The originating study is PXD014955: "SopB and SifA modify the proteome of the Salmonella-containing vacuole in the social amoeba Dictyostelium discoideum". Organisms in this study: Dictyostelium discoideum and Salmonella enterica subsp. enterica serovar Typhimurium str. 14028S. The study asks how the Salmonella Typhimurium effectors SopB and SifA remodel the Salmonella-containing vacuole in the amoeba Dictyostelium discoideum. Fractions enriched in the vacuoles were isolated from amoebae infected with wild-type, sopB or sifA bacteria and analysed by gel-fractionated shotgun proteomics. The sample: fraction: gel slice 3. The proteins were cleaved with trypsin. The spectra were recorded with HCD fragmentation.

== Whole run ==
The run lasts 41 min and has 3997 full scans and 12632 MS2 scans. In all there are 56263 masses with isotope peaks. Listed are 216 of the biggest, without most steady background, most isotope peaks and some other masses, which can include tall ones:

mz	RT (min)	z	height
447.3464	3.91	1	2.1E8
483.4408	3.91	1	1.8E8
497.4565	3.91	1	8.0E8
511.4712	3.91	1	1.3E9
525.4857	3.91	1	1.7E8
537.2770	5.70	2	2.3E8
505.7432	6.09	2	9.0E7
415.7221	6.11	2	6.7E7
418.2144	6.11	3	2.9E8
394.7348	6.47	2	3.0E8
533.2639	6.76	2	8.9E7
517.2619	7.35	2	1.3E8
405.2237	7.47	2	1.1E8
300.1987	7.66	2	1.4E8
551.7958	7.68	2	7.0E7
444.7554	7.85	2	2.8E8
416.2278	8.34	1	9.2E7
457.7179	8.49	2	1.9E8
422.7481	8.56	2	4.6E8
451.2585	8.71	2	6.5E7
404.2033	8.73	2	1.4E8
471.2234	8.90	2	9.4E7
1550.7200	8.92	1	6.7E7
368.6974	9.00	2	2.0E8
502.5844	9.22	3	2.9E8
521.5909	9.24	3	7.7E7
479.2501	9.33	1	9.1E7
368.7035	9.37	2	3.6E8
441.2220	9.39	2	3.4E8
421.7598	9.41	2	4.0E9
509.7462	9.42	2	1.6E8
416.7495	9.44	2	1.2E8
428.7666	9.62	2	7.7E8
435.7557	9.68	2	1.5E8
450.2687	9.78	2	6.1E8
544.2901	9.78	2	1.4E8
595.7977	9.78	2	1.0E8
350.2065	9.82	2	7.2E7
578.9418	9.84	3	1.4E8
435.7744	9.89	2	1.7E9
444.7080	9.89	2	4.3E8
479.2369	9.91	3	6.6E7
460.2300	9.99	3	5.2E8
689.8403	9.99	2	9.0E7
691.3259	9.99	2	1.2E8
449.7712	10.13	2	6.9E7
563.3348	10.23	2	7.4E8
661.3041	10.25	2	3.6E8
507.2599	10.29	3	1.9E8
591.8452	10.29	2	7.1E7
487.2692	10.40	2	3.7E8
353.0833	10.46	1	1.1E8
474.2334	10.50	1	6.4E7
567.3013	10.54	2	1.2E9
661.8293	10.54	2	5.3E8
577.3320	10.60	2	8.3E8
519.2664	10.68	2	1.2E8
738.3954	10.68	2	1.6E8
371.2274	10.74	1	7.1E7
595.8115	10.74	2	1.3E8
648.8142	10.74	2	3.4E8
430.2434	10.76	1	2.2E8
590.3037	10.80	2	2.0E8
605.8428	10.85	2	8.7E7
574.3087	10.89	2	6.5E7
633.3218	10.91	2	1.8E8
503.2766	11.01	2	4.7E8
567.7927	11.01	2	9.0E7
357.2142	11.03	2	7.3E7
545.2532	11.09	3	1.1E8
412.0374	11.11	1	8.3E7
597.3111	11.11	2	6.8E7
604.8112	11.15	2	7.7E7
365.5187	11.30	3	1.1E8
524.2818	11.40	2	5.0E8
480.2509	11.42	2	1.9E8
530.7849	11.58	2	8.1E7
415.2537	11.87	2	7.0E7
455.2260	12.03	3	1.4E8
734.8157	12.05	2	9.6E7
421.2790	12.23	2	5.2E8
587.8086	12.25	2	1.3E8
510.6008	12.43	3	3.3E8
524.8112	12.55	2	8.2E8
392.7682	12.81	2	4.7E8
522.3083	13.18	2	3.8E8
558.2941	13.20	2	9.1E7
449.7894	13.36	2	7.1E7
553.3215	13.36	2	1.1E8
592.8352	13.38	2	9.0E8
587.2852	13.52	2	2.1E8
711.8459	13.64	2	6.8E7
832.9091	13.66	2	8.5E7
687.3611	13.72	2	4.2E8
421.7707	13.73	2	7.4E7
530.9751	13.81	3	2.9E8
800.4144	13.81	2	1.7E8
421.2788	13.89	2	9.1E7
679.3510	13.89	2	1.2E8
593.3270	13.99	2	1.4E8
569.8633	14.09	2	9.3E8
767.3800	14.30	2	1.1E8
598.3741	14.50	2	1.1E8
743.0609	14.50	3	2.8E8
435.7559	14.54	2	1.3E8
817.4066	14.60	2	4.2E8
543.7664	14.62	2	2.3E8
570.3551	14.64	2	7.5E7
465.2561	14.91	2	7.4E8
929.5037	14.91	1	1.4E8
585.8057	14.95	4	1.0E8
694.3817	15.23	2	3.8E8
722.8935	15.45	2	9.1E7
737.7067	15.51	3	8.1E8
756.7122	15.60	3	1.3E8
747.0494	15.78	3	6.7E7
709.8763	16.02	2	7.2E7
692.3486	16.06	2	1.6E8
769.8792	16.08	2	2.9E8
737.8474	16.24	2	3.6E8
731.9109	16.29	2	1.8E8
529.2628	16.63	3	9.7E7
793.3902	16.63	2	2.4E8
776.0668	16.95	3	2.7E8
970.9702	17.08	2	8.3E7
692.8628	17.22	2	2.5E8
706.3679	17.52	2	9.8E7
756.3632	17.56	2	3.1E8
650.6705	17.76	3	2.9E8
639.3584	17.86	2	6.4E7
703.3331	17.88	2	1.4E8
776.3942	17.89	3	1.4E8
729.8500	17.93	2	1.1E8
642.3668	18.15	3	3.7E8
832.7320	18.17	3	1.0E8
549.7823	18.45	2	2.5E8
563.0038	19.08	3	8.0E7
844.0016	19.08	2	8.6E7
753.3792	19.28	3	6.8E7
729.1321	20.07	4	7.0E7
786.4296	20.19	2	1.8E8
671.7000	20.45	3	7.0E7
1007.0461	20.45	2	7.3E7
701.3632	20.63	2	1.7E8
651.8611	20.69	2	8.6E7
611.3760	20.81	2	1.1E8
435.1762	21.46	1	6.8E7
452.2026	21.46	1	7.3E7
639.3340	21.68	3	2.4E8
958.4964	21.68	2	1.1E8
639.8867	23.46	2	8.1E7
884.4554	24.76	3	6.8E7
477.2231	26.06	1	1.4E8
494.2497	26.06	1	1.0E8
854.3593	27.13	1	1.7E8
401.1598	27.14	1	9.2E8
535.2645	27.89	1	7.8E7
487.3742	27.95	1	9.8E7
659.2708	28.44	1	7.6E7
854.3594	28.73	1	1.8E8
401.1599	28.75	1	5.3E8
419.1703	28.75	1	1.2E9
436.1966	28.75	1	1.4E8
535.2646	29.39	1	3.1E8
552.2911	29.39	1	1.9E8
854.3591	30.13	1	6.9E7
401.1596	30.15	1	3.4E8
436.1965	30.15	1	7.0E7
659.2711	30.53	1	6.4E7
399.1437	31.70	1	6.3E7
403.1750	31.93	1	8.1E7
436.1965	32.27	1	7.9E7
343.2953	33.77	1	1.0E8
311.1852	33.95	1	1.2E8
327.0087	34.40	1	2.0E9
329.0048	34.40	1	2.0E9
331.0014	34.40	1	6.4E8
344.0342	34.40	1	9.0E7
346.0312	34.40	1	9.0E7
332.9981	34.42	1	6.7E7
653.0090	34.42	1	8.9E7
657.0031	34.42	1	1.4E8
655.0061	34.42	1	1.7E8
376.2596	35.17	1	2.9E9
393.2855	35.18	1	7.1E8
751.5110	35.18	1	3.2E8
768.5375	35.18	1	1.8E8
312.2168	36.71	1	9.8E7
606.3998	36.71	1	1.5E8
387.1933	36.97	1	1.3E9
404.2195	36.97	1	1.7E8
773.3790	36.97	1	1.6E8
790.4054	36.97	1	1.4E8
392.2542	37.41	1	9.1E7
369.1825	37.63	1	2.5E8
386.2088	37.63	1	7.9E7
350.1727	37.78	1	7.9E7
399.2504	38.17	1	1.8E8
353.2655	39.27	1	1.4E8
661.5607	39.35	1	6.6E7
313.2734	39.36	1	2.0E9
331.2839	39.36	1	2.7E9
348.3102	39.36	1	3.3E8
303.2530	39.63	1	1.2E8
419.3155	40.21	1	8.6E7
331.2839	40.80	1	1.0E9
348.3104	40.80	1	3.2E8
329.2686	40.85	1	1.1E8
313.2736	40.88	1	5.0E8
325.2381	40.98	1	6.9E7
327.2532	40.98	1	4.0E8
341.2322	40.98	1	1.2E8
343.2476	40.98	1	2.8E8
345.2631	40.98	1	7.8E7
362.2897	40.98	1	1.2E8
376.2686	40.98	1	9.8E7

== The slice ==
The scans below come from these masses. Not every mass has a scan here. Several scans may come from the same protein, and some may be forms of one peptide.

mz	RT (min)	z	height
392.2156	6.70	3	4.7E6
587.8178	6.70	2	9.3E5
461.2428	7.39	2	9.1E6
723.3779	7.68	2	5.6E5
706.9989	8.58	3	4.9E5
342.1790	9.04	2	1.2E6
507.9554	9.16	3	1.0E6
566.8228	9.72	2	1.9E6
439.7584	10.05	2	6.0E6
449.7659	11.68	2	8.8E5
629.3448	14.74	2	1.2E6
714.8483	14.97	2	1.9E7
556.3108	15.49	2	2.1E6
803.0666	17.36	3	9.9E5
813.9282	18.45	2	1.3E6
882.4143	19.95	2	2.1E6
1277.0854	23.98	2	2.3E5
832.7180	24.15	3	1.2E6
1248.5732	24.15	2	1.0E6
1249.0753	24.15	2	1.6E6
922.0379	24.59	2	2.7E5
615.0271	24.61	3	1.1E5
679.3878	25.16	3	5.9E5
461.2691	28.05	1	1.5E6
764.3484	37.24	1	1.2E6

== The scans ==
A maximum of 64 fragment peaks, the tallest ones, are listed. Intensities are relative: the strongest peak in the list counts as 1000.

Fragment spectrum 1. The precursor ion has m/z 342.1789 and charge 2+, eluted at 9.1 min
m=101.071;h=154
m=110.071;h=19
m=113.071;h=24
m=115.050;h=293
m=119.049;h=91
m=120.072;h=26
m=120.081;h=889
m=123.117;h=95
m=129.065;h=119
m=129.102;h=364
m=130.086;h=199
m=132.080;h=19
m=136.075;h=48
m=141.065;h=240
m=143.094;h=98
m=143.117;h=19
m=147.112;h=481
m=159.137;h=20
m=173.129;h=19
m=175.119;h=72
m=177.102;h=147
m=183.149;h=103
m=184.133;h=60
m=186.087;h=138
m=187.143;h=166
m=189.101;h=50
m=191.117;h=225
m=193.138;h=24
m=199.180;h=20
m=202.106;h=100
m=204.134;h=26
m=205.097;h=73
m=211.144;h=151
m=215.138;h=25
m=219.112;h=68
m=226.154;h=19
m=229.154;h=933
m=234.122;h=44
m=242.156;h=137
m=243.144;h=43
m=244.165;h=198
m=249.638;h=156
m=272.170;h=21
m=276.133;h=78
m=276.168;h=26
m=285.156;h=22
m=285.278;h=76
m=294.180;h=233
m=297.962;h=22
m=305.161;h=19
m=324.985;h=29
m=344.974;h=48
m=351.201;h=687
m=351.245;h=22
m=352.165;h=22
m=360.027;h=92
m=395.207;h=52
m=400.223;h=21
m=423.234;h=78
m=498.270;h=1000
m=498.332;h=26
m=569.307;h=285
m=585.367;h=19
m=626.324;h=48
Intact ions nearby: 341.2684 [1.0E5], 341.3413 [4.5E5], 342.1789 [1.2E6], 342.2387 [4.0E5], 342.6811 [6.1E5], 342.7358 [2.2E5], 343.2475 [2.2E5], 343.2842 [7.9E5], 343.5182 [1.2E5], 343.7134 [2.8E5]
Candidates:
1) GGAFGFK 0.99
Fragment assignments:
101.07 → internal GA-CO
115.05 → b2+
120.08 → Imm-F
129.07 → internal GA
129.10 → y1-H2O+
130.09 → y1-NH3+
147.11 → y1+
177.10 → internal FG-CO
186.09 → b3+
191.12 → internal AF-CO
205.10 → internal FG
219.11 → internal AF
249.64 → y4++
276.13 → internal GAF
276.17 → y2-H2O+
285.16 → y5++
294.18 → y2+
351.20 → y3+
352.17 → internal FGF
498.27 → y4+
569.31 → y5+
626.32 → y6+

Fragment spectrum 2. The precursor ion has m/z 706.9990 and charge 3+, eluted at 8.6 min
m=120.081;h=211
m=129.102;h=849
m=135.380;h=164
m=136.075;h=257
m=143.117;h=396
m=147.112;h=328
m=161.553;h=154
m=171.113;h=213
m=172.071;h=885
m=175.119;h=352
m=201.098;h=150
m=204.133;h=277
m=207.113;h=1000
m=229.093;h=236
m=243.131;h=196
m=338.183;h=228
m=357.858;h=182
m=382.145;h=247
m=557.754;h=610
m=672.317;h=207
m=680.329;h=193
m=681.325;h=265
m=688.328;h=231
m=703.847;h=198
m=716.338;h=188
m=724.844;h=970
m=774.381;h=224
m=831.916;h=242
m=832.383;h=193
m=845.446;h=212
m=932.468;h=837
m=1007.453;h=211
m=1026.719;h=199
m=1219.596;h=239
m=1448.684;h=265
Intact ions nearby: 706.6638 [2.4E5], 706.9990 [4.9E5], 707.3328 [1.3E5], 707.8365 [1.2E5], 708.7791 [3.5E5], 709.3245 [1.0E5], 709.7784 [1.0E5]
Candidates:
1) NGGGGGGGGVGGDSSLSNDEALKR with an M+1 precursor 0.90
Fragment assignments:
172.07 → b2+
175.12 → y1+
201.10 → a3+
229.09 → b3+
382.15 → b6-H2O+
716.34 → y14-NH3++
724.84 → y14++
774.38 → y15++
845.45 → y7+
932.47 → y8+
1448.68 → y14+

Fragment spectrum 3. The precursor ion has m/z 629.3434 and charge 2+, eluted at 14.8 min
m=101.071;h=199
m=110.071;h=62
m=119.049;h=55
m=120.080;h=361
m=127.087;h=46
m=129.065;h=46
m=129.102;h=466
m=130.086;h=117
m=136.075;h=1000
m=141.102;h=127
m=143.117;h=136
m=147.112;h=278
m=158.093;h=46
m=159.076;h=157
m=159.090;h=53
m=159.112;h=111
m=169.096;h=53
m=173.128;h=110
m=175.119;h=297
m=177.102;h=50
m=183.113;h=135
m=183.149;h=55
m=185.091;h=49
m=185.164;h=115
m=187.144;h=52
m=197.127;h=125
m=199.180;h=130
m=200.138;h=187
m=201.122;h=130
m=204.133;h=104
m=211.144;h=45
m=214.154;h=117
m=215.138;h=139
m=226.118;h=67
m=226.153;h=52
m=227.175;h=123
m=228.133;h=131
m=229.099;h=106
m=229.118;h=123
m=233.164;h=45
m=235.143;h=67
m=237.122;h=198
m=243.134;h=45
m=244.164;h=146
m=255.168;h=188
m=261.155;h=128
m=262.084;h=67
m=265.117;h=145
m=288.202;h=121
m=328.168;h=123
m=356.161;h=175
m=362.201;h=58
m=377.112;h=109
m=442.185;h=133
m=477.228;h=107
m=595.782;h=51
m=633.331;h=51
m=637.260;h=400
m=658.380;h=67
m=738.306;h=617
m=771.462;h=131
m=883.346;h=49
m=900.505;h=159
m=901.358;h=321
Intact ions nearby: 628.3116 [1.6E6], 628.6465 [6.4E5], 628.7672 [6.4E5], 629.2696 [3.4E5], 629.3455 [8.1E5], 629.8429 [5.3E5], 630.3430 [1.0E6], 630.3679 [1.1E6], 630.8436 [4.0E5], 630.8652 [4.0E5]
Candidates:
1) TGAQEIEQLIR 0.90
Fragment assignments:
101.07 → Imm-Q
158.09 → y1-NH3+
159.08 → b2+
175.12 → y1+
288.20 → y2+
658.38 → y5+
771.46 → y6+
900.51 → y7+

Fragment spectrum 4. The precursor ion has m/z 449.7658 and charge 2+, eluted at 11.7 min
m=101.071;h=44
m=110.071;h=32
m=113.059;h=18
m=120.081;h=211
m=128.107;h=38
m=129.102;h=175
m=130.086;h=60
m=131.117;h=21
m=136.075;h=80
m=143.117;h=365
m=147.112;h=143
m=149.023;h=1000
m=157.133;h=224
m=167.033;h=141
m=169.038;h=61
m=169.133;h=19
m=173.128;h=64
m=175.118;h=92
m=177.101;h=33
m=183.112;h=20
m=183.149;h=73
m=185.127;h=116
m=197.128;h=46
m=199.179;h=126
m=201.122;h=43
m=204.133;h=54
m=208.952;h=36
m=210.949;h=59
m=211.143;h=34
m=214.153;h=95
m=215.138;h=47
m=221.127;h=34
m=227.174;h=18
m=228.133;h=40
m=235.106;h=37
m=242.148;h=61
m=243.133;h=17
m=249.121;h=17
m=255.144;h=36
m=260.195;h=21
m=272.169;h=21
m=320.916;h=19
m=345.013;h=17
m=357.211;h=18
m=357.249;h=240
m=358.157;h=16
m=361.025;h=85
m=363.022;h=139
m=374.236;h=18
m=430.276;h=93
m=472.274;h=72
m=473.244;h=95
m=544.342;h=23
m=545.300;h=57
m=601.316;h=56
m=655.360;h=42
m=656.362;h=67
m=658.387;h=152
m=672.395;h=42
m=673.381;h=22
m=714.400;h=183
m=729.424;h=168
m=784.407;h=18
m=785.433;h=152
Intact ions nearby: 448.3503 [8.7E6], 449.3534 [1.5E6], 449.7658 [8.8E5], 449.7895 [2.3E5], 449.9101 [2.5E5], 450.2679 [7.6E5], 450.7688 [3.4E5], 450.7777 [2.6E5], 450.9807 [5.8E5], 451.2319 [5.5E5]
Candidates:
1) LAIEDPIK 0.99
Fragment assignments:
129.10 → y1-H2O+
130.09 → y1-NH3+
147.11 → y1+
157.13 → a2+
185.13 → b2+
260.20 → y2+
357.25 → y3+
358.16 → internal IED
472.27 → y4+
601.32 → y5+
714.40 → y6+
785.43 → y7+

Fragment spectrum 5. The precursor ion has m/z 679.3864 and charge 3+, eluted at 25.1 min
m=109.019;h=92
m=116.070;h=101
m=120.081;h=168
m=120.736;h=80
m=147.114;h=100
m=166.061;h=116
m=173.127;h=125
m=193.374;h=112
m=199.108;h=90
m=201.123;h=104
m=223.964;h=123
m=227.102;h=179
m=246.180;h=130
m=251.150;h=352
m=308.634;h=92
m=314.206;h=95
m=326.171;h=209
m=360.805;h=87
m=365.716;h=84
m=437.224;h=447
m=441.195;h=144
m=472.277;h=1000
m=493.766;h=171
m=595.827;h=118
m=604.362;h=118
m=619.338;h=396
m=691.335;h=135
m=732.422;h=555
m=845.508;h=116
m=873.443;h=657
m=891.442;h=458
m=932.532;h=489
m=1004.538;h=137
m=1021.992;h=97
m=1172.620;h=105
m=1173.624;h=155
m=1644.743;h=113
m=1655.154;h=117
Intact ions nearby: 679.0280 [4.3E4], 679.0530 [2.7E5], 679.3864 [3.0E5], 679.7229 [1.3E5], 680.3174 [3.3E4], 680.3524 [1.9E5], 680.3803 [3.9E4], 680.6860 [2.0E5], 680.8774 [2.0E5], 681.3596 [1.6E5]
Candidates:
1) IHPDLDVTLVSLLFPEVK with an M+1 precursor 0.99
Fragment assignments:
120.08 → Imm-F
147.11 → y1+
173.13 → internal VT-CO
199.11 → internal PE-CO
201.12 → internal VT
227.10 → internal PE
246.18 → y2+
251.15 → b2+
314.21 → internal VTL
326.17 → internal PDL
437.22 → b8-H2O++
441.20 → internal PDLD
472.28 → y4+
493.77 → b9-H2O++
595.83 → b11++
619.34 → y5+
691.34 → b6+
732.42 → y6+
845.51 → y7+
873.44 → b8-H2O+
891.44 → b8+
932.53 → y8+
1004.54 → b9+
1172.62 → b11-H2O+
1173.62 → b11-H2O+ isotope

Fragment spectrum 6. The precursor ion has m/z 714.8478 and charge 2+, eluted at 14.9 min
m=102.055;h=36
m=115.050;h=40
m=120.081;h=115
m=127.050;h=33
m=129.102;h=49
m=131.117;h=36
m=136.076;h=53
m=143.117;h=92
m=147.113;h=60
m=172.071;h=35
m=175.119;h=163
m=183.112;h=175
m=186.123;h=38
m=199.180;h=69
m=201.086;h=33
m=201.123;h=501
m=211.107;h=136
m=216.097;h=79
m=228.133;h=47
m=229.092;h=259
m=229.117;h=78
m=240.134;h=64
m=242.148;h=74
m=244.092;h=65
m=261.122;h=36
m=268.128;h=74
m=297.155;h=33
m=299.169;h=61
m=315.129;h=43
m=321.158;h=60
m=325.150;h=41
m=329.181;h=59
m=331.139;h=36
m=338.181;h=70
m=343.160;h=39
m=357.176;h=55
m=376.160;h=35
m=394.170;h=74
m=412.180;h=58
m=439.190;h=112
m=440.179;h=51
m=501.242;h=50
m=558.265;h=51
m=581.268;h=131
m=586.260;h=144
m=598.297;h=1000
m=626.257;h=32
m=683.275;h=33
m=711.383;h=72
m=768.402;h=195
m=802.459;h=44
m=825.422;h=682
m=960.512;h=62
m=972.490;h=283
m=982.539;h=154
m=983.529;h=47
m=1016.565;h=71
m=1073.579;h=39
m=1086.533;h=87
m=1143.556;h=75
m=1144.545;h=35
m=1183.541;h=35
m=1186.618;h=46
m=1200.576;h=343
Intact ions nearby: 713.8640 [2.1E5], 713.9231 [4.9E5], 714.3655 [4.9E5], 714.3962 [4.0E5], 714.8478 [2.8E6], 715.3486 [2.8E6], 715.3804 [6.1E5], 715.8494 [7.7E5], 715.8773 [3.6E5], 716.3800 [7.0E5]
Candidates:
1) EVGGNFGGIPYYR 0.99
Fragment assignments:
102.06 → a1+
115.05 → internal GG
120.08 → Imm-F
136.08 → Imm-Y
172.07 → internal GN
175.12 → y1+
201.12 → a2+
211.11 → b2-H2O+
228.13 → internal GGI
229.09 → internal GGN
229.12 → b2+
261.12 → internal PY
268.13 → b3-H2O+
321.16 → y2-NH3+
325.15 → b4-H2O+
338.18 → y2+
343.16 → b4+
376.16 → internal GGNF
439.19 → b5-H2O+
440.18 → b5-NH3+
501.24 → y3+
581.27 → y4-NH3+
586.26 → b6-H2O+
598.30 → y4+
711.38 → y5+
768.40 → y6+
825.42 → y7+
972.49 → y8+
1086.53 → y9+
1143.56 → y10+
1183.54 → y11-NH3+
1200.58 → y11+

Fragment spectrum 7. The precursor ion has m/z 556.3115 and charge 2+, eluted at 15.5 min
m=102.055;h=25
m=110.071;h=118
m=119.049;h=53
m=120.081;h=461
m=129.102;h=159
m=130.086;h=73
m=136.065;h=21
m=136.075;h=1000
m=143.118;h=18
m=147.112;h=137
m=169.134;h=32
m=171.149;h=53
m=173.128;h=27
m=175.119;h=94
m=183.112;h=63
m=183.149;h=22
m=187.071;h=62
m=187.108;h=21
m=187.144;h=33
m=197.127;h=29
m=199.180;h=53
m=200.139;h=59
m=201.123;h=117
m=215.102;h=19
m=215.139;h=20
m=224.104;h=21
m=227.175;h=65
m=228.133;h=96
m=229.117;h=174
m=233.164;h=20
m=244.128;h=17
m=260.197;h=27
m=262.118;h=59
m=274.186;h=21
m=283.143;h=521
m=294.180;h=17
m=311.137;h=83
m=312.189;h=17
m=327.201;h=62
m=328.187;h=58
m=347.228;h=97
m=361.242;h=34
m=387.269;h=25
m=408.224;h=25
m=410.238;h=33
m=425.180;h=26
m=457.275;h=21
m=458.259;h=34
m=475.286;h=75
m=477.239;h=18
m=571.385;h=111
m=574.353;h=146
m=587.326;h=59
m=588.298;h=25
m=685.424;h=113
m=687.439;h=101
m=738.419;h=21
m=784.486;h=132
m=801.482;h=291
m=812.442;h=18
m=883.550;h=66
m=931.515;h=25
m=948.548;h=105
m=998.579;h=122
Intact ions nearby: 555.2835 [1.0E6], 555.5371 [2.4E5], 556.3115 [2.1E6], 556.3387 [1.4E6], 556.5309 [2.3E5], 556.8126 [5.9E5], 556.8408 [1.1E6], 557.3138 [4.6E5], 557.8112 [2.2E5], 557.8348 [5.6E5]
Candidates:
1) YFNLVQSLK 0.99
Fragment assignments:
120.08 → Imm-F
129.10 → y1-H2O+
130.09 → y1-NH3+
136.08 → Imm-Y
147.11 → y1+
173.13 → internal SL-CO
183.11 → internal SL-H2O
200.14 → internal NL-CO
201.12 → internal SL
228.13 → internal NL
260.20 → y2+
262.12 → internal FN
283.14 → a2+
311.14 → b2+
327.20 → internal NLV
347.23 → y3+
425.18 → b3+
457.28 → y4-H2O+
458.26 → y4-NH3+
475.29 → y4+
574.35 → y5+
687.44 → y6+
801.48 → y7+
931.52 → y8-NH3+
948.55 → y8+
Likely co-fragmented peptide: IDVVNPLTIK/2 at m/z 556.34, with b2+ 229.12, b3+ 328.19, y3+ 361.24, y6+ 685.42, y7+ 784.49, y9+ 998.58

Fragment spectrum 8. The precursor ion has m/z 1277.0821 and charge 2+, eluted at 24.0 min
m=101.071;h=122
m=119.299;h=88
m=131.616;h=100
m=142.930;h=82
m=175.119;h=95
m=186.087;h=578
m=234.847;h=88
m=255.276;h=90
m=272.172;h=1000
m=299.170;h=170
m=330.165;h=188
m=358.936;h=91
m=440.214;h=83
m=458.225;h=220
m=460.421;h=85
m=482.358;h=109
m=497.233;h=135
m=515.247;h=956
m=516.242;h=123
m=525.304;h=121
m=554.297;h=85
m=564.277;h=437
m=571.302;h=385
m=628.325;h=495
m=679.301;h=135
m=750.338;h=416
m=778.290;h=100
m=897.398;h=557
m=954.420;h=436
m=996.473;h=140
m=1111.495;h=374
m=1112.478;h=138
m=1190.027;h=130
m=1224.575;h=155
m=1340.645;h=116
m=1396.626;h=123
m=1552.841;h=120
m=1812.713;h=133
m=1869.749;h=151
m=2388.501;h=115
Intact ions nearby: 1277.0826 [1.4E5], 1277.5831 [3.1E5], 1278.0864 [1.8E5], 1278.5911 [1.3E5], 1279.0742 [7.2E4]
Candidates:
1) (+57.02)-AGITDLINDDEDLDVFADYEPR 0.65
2) AGITDLINDDED(+57.02)LDVFADYEPR 0.10
Fragment assignments (first sequence):
101.07 → a1+
175.12 → y1+
186.09 → b2+
272.17 → y2+
299.17 → b3+
330.17 → internal ITD
497.23 → b5-H2O+
515.25 → b5+
564.28 → y4+
628.33 → b6+
679.30 → y5+
750.34 → y6+
897.40 → y7+
954.42 → y16-H2O++
996.47 → y8+
1111.50 → y9+
1224.58 → y10+

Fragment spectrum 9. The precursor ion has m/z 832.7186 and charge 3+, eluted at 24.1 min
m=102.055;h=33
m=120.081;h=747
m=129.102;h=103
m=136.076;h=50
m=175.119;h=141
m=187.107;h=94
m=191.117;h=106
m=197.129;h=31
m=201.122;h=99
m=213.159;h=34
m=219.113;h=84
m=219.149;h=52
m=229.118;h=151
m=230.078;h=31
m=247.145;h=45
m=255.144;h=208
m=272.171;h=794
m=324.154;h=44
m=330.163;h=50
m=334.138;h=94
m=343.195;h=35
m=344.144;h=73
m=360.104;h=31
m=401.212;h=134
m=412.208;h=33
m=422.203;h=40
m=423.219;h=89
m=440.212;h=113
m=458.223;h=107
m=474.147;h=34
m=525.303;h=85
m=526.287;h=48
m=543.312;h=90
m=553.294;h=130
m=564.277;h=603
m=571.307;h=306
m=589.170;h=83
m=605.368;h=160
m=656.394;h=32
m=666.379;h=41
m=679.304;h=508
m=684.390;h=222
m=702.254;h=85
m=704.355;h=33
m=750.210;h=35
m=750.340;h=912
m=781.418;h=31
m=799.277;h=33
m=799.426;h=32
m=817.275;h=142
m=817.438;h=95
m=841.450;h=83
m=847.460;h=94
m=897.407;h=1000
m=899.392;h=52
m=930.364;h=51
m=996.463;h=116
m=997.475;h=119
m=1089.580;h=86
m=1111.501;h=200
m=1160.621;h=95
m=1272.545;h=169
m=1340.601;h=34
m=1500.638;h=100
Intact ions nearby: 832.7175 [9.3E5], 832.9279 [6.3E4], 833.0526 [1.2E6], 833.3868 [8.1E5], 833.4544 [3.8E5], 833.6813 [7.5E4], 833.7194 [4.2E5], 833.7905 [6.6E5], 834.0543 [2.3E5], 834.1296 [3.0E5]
Candidates:
1) AGITDLINDDEDLDVFADYEPR 0.99
Fragment assignments:
102.06 → Imm-E
120.08 → Imm-F
136.08 → Imm-Y
175.12 → y1+
191.12 → internal FA-CO
201.12 → internal DL-CO
219.11 → internal FA
219.15 → internal VF-CO
229.12 → internal DL
230.08 → internal ND
247.15 → internal VF
255.14 → y2-NH3+
272.17 → y2+
330.16 → internal ITD
334.14 → internal FAD
343.20 → b4+
344.14 → internal DLD
360.10 → internal DDE
401.21 → y3+
440.21 → b5-H2O+
458.22 → b5+
474.15 → internal NDDE
543.31 → a6+
553.29 → b6-H2O+
564.28 → y4+
571.31 → b6+
656.39 → a7+
666.38 → b7-H2O+
679.30 → y5+
684.39 → b7+
750.34 → y6+
897.41 → y7+
1111.50 → y9+
1272.55 → b12+

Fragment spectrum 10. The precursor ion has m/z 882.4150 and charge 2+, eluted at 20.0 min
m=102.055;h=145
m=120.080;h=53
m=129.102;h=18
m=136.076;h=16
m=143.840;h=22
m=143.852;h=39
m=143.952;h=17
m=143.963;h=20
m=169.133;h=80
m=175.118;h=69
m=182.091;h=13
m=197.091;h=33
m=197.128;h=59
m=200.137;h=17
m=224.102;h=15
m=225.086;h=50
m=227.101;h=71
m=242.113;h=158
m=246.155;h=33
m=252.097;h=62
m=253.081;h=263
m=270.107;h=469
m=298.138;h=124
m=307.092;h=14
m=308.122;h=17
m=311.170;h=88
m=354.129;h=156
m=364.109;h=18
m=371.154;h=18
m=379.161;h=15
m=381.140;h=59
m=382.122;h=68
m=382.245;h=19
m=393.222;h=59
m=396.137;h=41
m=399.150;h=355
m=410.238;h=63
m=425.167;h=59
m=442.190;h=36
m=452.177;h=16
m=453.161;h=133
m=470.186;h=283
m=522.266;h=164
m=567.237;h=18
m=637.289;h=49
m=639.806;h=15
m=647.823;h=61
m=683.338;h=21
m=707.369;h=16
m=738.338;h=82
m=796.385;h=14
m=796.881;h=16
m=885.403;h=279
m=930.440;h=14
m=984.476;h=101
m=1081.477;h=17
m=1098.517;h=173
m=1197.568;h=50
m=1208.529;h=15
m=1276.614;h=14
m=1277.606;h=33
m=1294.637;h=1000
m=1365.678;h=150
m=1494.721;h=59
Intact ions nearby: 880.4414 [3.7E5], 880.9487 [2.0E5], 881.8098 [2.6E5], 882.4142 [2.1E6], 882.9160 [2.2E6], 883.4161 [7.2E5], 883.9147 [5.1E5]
Candidates:
1) D(+57.02)PEAPVNVFTDEFAR 0.80
2) (+57.02)-DPEAPVNVFTDEFAR 0.10
Fragment assignments (first sequence):
102.06 → Imm-E
120.08 → Imm-F
169.13 → internal PV-CO
175.12 → y1+
197.13 → internal PV
227.10 → internal PE
242.11 → a2+
246.16 → y2+
252.10 → b2-H2O+
270.11 → b2+
298.14 → internal PEA
311.17 → internal PVN
371.15 → a3+
381.14 → b3-H2O+
393.22 → y3+
399.15 → b3+
410.24 → internal PVNV
442.19 → a4+
452.18 → b4-H2O+
470.19 → b4+
522.27 → y4+
567.24 → b5+
637.29 → y5+
647.82 → y11++
683.34 → y12++
738.34 → y6+
796.39 → y14++
796.88 → y14++ isotope
885.40 → y7+
984.48 → y8+
1098.52 → y9+
1277.61 → y11-NH3+
1294.64 → y11+
1365.68 → y12+
1494.72 → y13+

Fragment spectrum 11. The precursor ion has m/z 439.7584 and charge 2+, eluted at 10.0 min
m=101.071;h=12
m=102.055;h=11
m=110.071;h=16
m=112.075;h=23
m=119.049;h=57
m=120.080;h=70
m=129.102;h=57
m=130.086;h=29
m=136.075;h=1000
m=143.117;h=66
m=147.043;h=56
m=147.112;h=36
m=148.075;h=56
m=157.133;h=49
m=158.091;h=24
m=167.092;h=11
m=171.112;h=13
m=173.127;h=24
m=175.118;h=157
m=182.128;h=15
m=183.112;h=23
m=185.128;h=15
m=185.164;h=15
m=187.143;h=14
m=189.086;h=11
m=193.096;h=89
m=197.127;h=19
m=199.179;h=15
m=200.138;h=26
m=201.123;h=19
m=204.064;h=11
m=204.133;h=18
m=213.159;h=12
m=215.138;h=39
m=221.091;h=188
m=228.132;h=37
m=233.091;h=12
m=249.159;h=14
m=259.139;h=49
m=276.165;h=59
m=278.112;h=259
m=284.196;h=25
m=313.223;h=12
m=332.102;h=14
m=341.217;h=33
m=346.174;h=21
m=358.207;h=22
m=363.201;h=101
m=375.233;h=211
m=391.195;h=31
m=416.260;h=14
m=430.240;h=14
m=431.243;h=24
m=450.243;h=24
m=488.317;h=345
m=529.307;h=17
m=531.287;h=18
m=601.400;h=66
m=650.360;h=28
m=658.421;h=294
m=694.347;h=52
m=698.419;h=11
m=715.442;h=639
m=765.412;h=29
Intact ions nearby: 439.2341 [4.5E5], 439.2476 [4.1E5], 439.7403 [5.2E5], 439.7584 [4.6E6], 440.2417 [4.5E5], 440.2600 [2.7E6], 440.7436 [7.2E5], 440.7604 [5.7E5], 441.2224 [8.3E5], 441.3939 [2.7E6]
Candidates:
1) YGGLIVTR 0.99
Fragment assignments:
136.08 → Imm-Y
143.12 → internal GL-CO
158.09 → y1-NH3+
171.11 → internal GL
173.13 → internal VT-CO
175.12 → y1+
183.11 → internal VT-H2O
185.16 → internal IV-CO
193.10 → a2+
201.12 → internal VT
213.16 → internal IV
221.09 → b2+
228.13 → internal GGL
259.14 → y2-NH3+
276.17 → y2+
278.11 → b3+
284.20 → internal GLI
341.22 → internal GGLI
358.21 → y3-NH3+
363.20 → a4+
375.23 → y3+
391.20 → b4+
431.24 → p-NH3++
488.32 → y4+
601.40 → y5+
658.42 → y6+
698.42 → y7-NH3+
715.44 → y7+

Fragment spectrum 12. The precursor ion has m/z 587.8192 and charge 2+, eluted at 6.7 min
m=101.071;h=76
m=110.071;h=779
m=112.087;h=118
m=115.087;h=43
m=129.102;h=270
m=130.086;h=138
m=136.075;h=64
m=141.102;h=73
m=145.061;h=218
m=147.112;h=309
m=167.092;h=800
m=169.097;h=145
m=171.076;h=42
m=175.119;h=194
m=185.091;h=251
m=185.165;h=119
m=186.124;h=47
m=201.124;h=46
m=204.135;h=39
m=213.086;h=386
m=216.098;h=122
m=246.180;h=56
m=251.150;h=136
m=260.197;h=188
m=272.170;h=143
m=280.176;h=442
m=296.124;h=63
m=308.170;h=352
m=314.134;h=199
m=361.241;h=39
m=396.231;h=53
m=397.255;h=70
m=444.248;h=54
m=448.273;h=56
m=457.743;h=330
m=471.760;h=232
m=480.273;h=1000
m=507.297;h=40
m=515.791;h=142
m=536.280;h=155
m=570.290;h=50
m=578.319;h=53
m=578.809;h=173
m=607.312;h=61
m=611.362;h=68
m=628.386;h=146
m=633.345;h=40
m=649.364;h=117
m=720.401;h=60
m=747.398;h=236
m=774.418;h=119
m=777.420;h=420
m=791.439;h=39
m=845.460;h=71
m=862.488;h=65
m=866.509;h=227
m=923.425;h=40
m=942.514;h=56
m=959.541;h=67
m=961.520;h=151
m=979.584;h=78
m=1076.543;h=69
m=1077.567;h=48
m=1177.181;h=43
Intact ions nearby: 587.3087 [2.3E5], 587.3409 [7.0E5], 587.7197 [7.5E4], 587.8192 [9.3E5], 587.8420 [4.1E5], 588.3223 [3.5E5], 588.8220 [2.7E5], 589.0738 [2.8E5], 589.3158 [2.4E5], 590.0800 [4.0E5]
Candidates:
1) SGAPAYLSRPR 0.99
Fragment assignments:
112.09 → Imm-R-NH3
136.08 → Imm-Y
145.06 → b2+
175.12 → y1+
216.10 → b3+
272.17 → y2+
396.23 → y6++
471.76 → y8-NH3++
480.27 → y8++
515.79 → y9++
578.81 → p-H2O++
611.36 → y5-NH3+
628.39 → y5+
774.42 → y6-NH3+
791.44 → y6+
845.46 → y7-NH3+
862.49 → y7+
942.51 → y8-NH3+
959.54 → y8+

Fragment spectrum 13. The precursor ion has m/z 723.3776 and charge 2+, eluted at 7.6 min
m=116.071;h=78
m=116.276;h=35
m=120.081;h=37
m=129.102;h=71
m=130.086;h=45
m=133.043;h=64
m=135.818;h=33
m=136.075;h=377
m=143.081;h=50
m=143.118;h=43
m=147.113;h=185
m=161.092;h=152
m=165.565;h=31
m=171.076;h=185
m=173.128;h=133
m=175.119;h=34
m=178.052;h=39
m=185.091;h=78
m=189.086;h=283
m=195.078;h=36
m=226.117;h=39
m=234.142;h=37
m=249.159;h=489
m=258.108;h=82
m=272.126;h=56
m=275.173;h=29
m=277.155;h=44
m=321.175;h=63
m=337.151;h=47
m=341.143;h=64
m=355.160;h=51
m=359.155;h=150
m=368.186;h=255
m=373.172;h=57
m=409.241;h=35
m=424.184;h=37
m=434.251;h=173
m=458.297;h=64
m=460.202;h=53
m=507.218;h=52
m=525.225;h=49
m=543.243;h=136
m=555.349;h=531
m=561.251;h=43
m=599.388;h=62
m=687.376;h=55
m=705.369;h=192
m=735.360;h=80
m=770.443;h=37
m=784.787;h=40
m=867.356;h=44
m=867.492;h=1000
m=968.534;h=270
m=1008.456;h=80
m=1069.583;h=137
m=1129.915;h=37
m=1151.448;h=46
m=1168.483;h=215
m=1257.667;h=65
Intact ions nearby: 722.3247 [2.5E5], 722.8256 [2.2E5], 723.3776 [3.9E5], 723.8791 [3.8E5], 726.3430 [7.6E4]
Candidates:
1) STSTTTPNTPPTIK 0.99
Fragment assignments:
129.10 → y1-H2O+
130.09 → y1-NH3+
147.11 → y1+
161.09 → a2+
171.08 → b2-H2O+
189.09 → b2+
258.11 → b3-H2O+
359.16 → b4-H2O+
409.24 → internal PPTI
434.25 → y8++
458.30 → y4+
460.20 → b5-H2O+
555.35 → y5+
561.25 → b6-H2O+
770.44 → y7+
867.49 → y8+
968.53 → y9+
1069.58 → y10+
1257.67 → y12+

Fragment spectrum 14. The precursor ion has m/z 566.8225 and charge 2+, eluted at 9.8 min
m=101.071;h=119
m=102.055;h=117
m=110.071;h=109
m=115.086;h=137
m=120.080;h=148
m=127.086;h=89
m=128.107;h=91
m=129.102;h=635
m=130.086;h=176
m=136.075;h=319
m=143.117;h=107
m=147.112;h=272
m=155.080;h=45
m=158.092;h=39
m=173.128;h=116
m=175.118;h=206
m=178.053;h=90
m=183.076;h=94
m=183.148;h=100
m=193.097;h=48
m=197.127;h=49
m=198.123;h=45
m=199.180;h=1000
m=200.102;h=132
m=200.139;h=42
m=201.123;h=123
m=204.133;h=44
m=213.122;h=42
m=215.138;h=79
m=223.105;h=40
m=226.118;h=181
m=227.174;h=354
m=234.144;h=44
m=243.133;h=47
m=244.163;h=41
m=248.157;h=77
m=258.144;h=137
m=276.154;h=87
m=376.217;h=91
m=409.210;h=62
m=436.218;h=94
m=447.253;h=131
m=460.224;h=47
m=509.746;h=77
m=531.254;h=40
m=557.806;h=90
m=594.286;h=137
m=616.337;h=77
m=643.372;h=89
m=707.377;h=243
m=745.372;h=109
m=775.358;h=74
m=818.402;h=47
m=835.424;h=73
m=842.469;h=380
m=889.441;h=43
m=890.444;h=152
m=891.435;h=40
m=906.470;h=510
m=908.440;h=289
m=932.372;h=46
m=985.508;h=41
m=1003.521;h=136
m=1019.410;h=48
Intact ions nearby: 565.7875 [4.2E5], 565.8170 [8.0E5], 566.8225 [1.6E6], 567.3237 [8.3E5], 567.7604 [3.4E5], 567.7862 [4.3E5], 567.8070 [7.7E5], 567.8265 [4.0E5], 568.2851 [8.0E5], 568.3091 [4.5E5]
Candidates:
1) LIAQLM(+15.99)AQTK 0.99
Fragment assignments:
101.07 → Imm-Q
129.10 → y1-H2O+
130.09 → y1-NH3+
147.11 → y1+
199.18 → a2+
227.17 → b2+
248.16 → y2+
376.22 → y3+
409.21 → y7-H2O++
447.25 → y4+
557.81 → p-H2O++
594.29 → y5+
643.37 → y6-CH4SO+
707.38 → y6+
818.40 → y7-NH3+
835.42 → y7+
842.47 → y8-CH4SO+
889.44 → y8-NH3+
906.47 → y8+

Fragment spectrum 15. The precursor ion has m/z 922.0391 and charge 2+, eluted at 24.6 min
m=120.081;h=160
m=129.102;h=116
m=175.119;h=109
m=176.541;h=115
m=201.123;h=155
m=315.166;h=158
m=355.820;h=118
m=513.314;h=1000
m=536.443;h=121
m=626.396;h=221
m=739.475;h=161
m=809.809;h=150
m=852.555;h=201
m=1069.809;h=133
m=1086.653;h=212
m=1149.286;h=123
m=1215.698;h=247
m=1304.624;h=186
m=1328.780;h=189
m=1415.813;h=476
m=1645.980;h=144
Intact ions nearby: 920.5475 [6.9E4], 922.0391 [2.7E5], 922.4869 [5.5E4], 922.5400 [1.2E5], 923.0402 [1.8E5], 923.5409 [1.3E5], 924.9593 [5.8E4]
Candidates:
1) LSNLSLESFLILPIQR 0.99
Fragment assignments:
120.08 → Imm-F
175.12 → y1+
201.12 → b2+
315.17 → b3+
513.31 → y4+
626.40 → y5+
739.48 → y6+
852.56 → y7+
1086.65 → y9+
1215.70 → y10+
1328.78 → y11+
1415.81 → y12+

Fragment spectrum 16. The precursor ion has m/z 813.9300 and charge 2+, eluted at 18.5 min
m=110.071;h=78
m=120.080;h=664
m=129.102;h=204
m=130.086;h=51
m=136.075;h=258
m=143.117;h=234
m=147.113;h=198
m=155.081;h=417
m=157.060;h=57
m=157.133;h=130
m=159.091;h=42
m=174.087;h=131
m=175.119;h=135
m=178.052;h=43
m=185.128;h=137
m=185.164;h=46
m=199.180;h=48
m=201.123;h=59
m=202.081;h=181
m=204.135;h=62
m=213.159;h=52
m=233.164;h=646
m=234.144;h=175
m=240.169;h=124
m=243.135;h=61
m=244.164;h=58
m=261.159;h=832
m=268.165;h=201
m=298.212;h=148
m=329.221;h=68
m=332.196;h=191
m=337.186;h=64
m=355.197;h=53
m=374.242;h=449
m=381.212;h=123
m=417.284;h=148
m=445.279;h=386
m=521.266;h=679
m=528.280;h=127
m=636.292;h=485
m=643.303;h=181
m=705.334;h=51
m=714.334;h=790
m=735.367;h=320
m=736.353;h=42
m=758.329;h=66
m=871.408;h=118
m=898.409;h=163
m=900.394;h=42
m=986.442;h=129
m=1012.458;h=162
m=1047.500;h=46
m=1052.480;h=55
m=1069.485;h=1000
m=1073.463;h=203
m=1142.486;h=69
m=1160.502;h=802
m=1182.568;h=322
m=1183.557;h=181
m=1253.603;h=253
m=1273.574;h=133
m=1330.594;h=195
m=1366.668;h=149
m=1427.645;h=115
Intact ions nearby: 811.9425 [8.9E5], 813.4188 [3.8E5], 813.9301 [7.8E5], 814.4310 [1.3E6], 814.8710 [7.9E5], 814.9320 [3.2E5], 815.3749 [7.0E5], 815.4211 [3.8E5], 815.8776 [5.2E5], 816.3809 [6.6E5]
Candidates:
1) FILAIGNYVN(+0.98)GSTTR 0.99
Fragment assignments:
120.08 → Imm-F
136.08 → Imm-Y
157.13 → internal LA-CO
175.12 → y1+
185.13 → internal LA
233.16 → a2+
261.16 → b2+
298.21 → internal ILA
374.24 → b3+
417.28 → a4+
445.28 → b4+
521.27 → y5+
636.29 → y6+
735.37 → y7+
1012.46 → y9+
1069.49 → y10+
1182.57 → y11+
1253.60 → y12+

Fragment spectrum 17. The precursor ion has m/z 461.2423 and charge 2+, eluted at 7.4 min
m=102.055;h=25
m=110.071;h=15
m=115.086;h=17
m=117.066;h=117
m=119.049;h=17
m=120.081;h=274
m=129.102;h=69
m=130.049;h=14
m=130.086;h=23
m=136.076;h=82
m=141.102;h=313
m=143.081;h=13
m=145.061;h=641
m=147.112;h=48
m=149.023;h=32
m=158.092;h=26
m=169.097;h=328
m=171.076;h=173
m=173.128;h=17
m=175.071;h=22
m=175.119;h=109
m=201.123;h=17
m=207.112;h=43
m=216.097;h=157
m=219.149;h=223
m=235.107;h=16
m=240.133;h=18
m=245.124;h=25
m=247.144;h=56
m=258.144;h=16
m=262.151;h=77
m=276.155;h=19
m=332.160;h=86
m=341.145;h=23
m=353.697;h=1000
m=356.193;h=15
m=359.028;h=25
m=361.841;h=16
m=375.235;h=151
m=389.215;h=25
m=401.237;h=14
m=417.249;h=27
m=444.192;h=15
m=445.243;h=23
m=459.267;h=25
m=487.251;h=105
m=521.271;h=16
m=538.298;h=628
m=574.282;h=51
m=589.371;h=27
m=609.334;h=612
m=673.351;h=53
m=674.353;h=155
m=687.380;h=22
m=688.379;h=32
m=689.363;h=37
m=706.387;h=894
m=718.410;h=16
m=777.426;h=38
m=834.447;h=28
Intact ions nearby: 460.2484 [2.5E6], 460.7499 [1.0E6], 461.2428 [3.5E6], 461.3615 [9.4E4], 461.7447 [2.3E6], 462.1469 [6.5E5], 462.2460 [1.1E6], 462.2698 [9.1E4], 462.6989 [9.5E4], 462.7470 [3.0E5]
Relative to scan 12, the neutral mass is about 253.15 Da lighter. Recurring here: scan 12's b2+, b3+ and y1+. Shifted by that mass, divided by the ion's charge: that scan's y5+ to 375.24 (y3+ here), y6+ to 538.30 (y4+ here), y7+ to 609.33 (y5+ here), y8+ to 706.39 (y6+ here), y8++ to 353.70 (y6++ here).
Candidates:
1) SGAPAYLSR 0.99
Fragment assignments:
117.07 → a2+
136.08 → Imm-Y
141.10 → internal AP-CO
145.06 → b2+
158.09 → y1-NH3+
169.10 → internal AP
173.13 → internal LS-CO
175.12 → y1+
201.12 → internal LS
207.11 → internal AY-CO
216.10 → b3+
235.11 → internal AY
240.13 → internal APA
245.12 → y2-NH3+
262.15 → y2+
332.16 → internal PAY
353.70 → y6++
375.24 → y3+
389.22 → y7++
445.24 → internal PAYL
521.27 → y4-NH3+
538.30 → y4+
609.33 → y5+
688.38 → y6-H2O+
689.36 → y6-NH3+
706.39 → y6+
777.43 → y7+
834.45 → y8+

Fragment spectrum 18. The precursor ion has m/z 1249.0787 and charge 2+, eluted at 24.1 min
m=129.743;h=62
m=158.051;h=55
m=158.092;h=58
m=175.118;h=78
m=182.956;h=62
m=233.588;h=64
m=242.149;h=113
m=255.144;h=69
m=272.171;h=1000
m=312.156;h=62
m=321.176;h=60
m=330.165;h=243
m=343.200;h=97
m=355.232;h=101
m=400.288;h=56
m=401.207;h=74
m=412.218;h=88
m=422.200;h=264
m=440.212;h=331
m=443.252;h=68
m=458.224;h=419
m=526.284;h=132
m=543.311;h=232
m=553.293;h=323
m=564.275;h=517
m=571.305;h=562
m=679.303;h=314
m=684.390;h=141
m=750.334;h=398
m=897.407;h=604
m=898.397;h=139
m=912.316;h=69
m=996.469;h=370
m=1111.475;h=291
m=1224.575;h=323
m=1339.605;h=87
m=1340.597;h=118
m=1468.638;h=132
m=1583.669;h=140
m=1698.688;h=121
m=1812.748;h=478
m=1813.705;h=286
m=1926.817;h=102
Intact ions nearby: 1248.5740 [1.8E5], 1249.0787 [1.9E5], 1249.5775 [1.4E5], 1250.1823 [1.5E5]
Candidates:
1) AGITDLINDDEDLDVFADYEPR with an M+1 precursor 0.99
Fragment assignments:
158.09 → y1-NH3+
175.12 → y1+
242.15 → b3+
255.14 → y2-NH3+
272.17 → y2+
312.16 → internal ITD-H2O
330.17 → internal ITD
343.20 → b4+
401.21 → y3+
440.21 → b5-H2O+
458.22 → b5+
543.31 → a6+
553.29 → b6-H2O+
564.28 → y4+
571.31 → b6+
679.30 → y5+
684.39 → b7+
750.33 → y6+
897.41 → y7+
996.47 → y8+
1224.58 → y10+
1339.61 → y11+
1340.60 → y11+ isotope
1468.64 → y12+
1583.67 → y13+
1698.69 → y14+
1812.75 → y15+

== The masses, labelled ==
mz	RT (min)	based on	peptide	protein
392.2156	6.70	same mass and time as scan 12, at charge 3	SGAPAYLSRPR	lmpB
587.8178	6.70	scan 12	SGAPAYLSRPR	lmpB
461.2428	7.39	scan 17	SGAPAYLSR	lmpB
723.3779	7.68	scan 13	STSTTTPNTPPTIK	forH
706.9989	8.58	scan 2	NGGGGGGGGVGGDSSLSNDEALKR with an M+1 precursor	forH
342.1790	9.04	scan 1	GGAFGFK	forH
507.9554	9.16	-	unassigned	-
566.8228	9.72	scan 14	LIAQLM(+15.99)AQTK	forH
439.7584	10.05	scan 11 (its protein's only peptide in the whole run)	YGGLIVTR	lmpA (rests on one peptide)
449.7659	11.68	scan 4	LAIEDPIK	forH
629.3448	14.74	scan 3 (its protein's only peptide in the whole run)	TGAQEIEQLIR	Vacuolar protein 14 C-terminal Fig4-binding domain-containing protein (Q54HT3) (rests on one peptide)
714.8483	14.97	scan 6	EVGGNFGGIPYYR	lmpB
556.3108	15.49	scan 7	YFNLVQSLK	forH
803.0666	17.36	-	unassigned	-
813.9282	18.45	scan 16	FILAIGNYVN(+0.98)GSTTR	forH
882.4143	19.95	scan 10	D(+57.02)PEAPVNVFTDEFAR (site uncertain)	lmpB
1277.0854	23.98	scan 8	(+57.02)-AGITDLINDDEDLDVFADYEPR (uncertain)	lmpB, if the peptide is right
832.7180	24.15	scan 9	AGITDLINDDEDLDVFADYEPR	lmpB
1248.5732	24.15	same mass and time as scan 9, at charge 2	AGITDLINDDEDLDVFADYEPR	lmpB
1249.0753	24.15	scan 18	AGITDLINDDEDLDVFADYEPR with an M+1 precursor	lmpB
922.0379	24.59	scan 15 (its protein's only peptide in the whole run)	LSNLSLESFLILPIQR	xacA (rests on one peptide)
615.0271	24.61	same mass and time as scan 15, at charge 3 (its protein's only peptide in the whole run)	LSNLSLESFLILPIQR	xacA (rests on one peptide)
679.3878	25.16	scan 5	IHPDLDVTLVSLLFPEVK with an M+1 precursor	forH
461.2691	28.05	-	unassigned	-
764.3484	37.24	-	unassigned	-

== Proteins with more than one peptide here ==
- Scans 1, 2, 4, 5, 7, 13, 14 and 16: 8 peptides of Formin-H (forH, Q54N00). These scans cover residues 53-60, 244-252, 392-409, 479-512, 822-843 and 1057-1070 of its 1087 residues.
- Scans 6, 9, 10, 12, 17 and 18: 5 peptides of Lysosome membrane protein 2-B (lmpB, Q9BKJ9). These scans cover residues 551-565, 572-584, 613-623 and 635-656 of its 755 residues. Scan 8 may belong here too.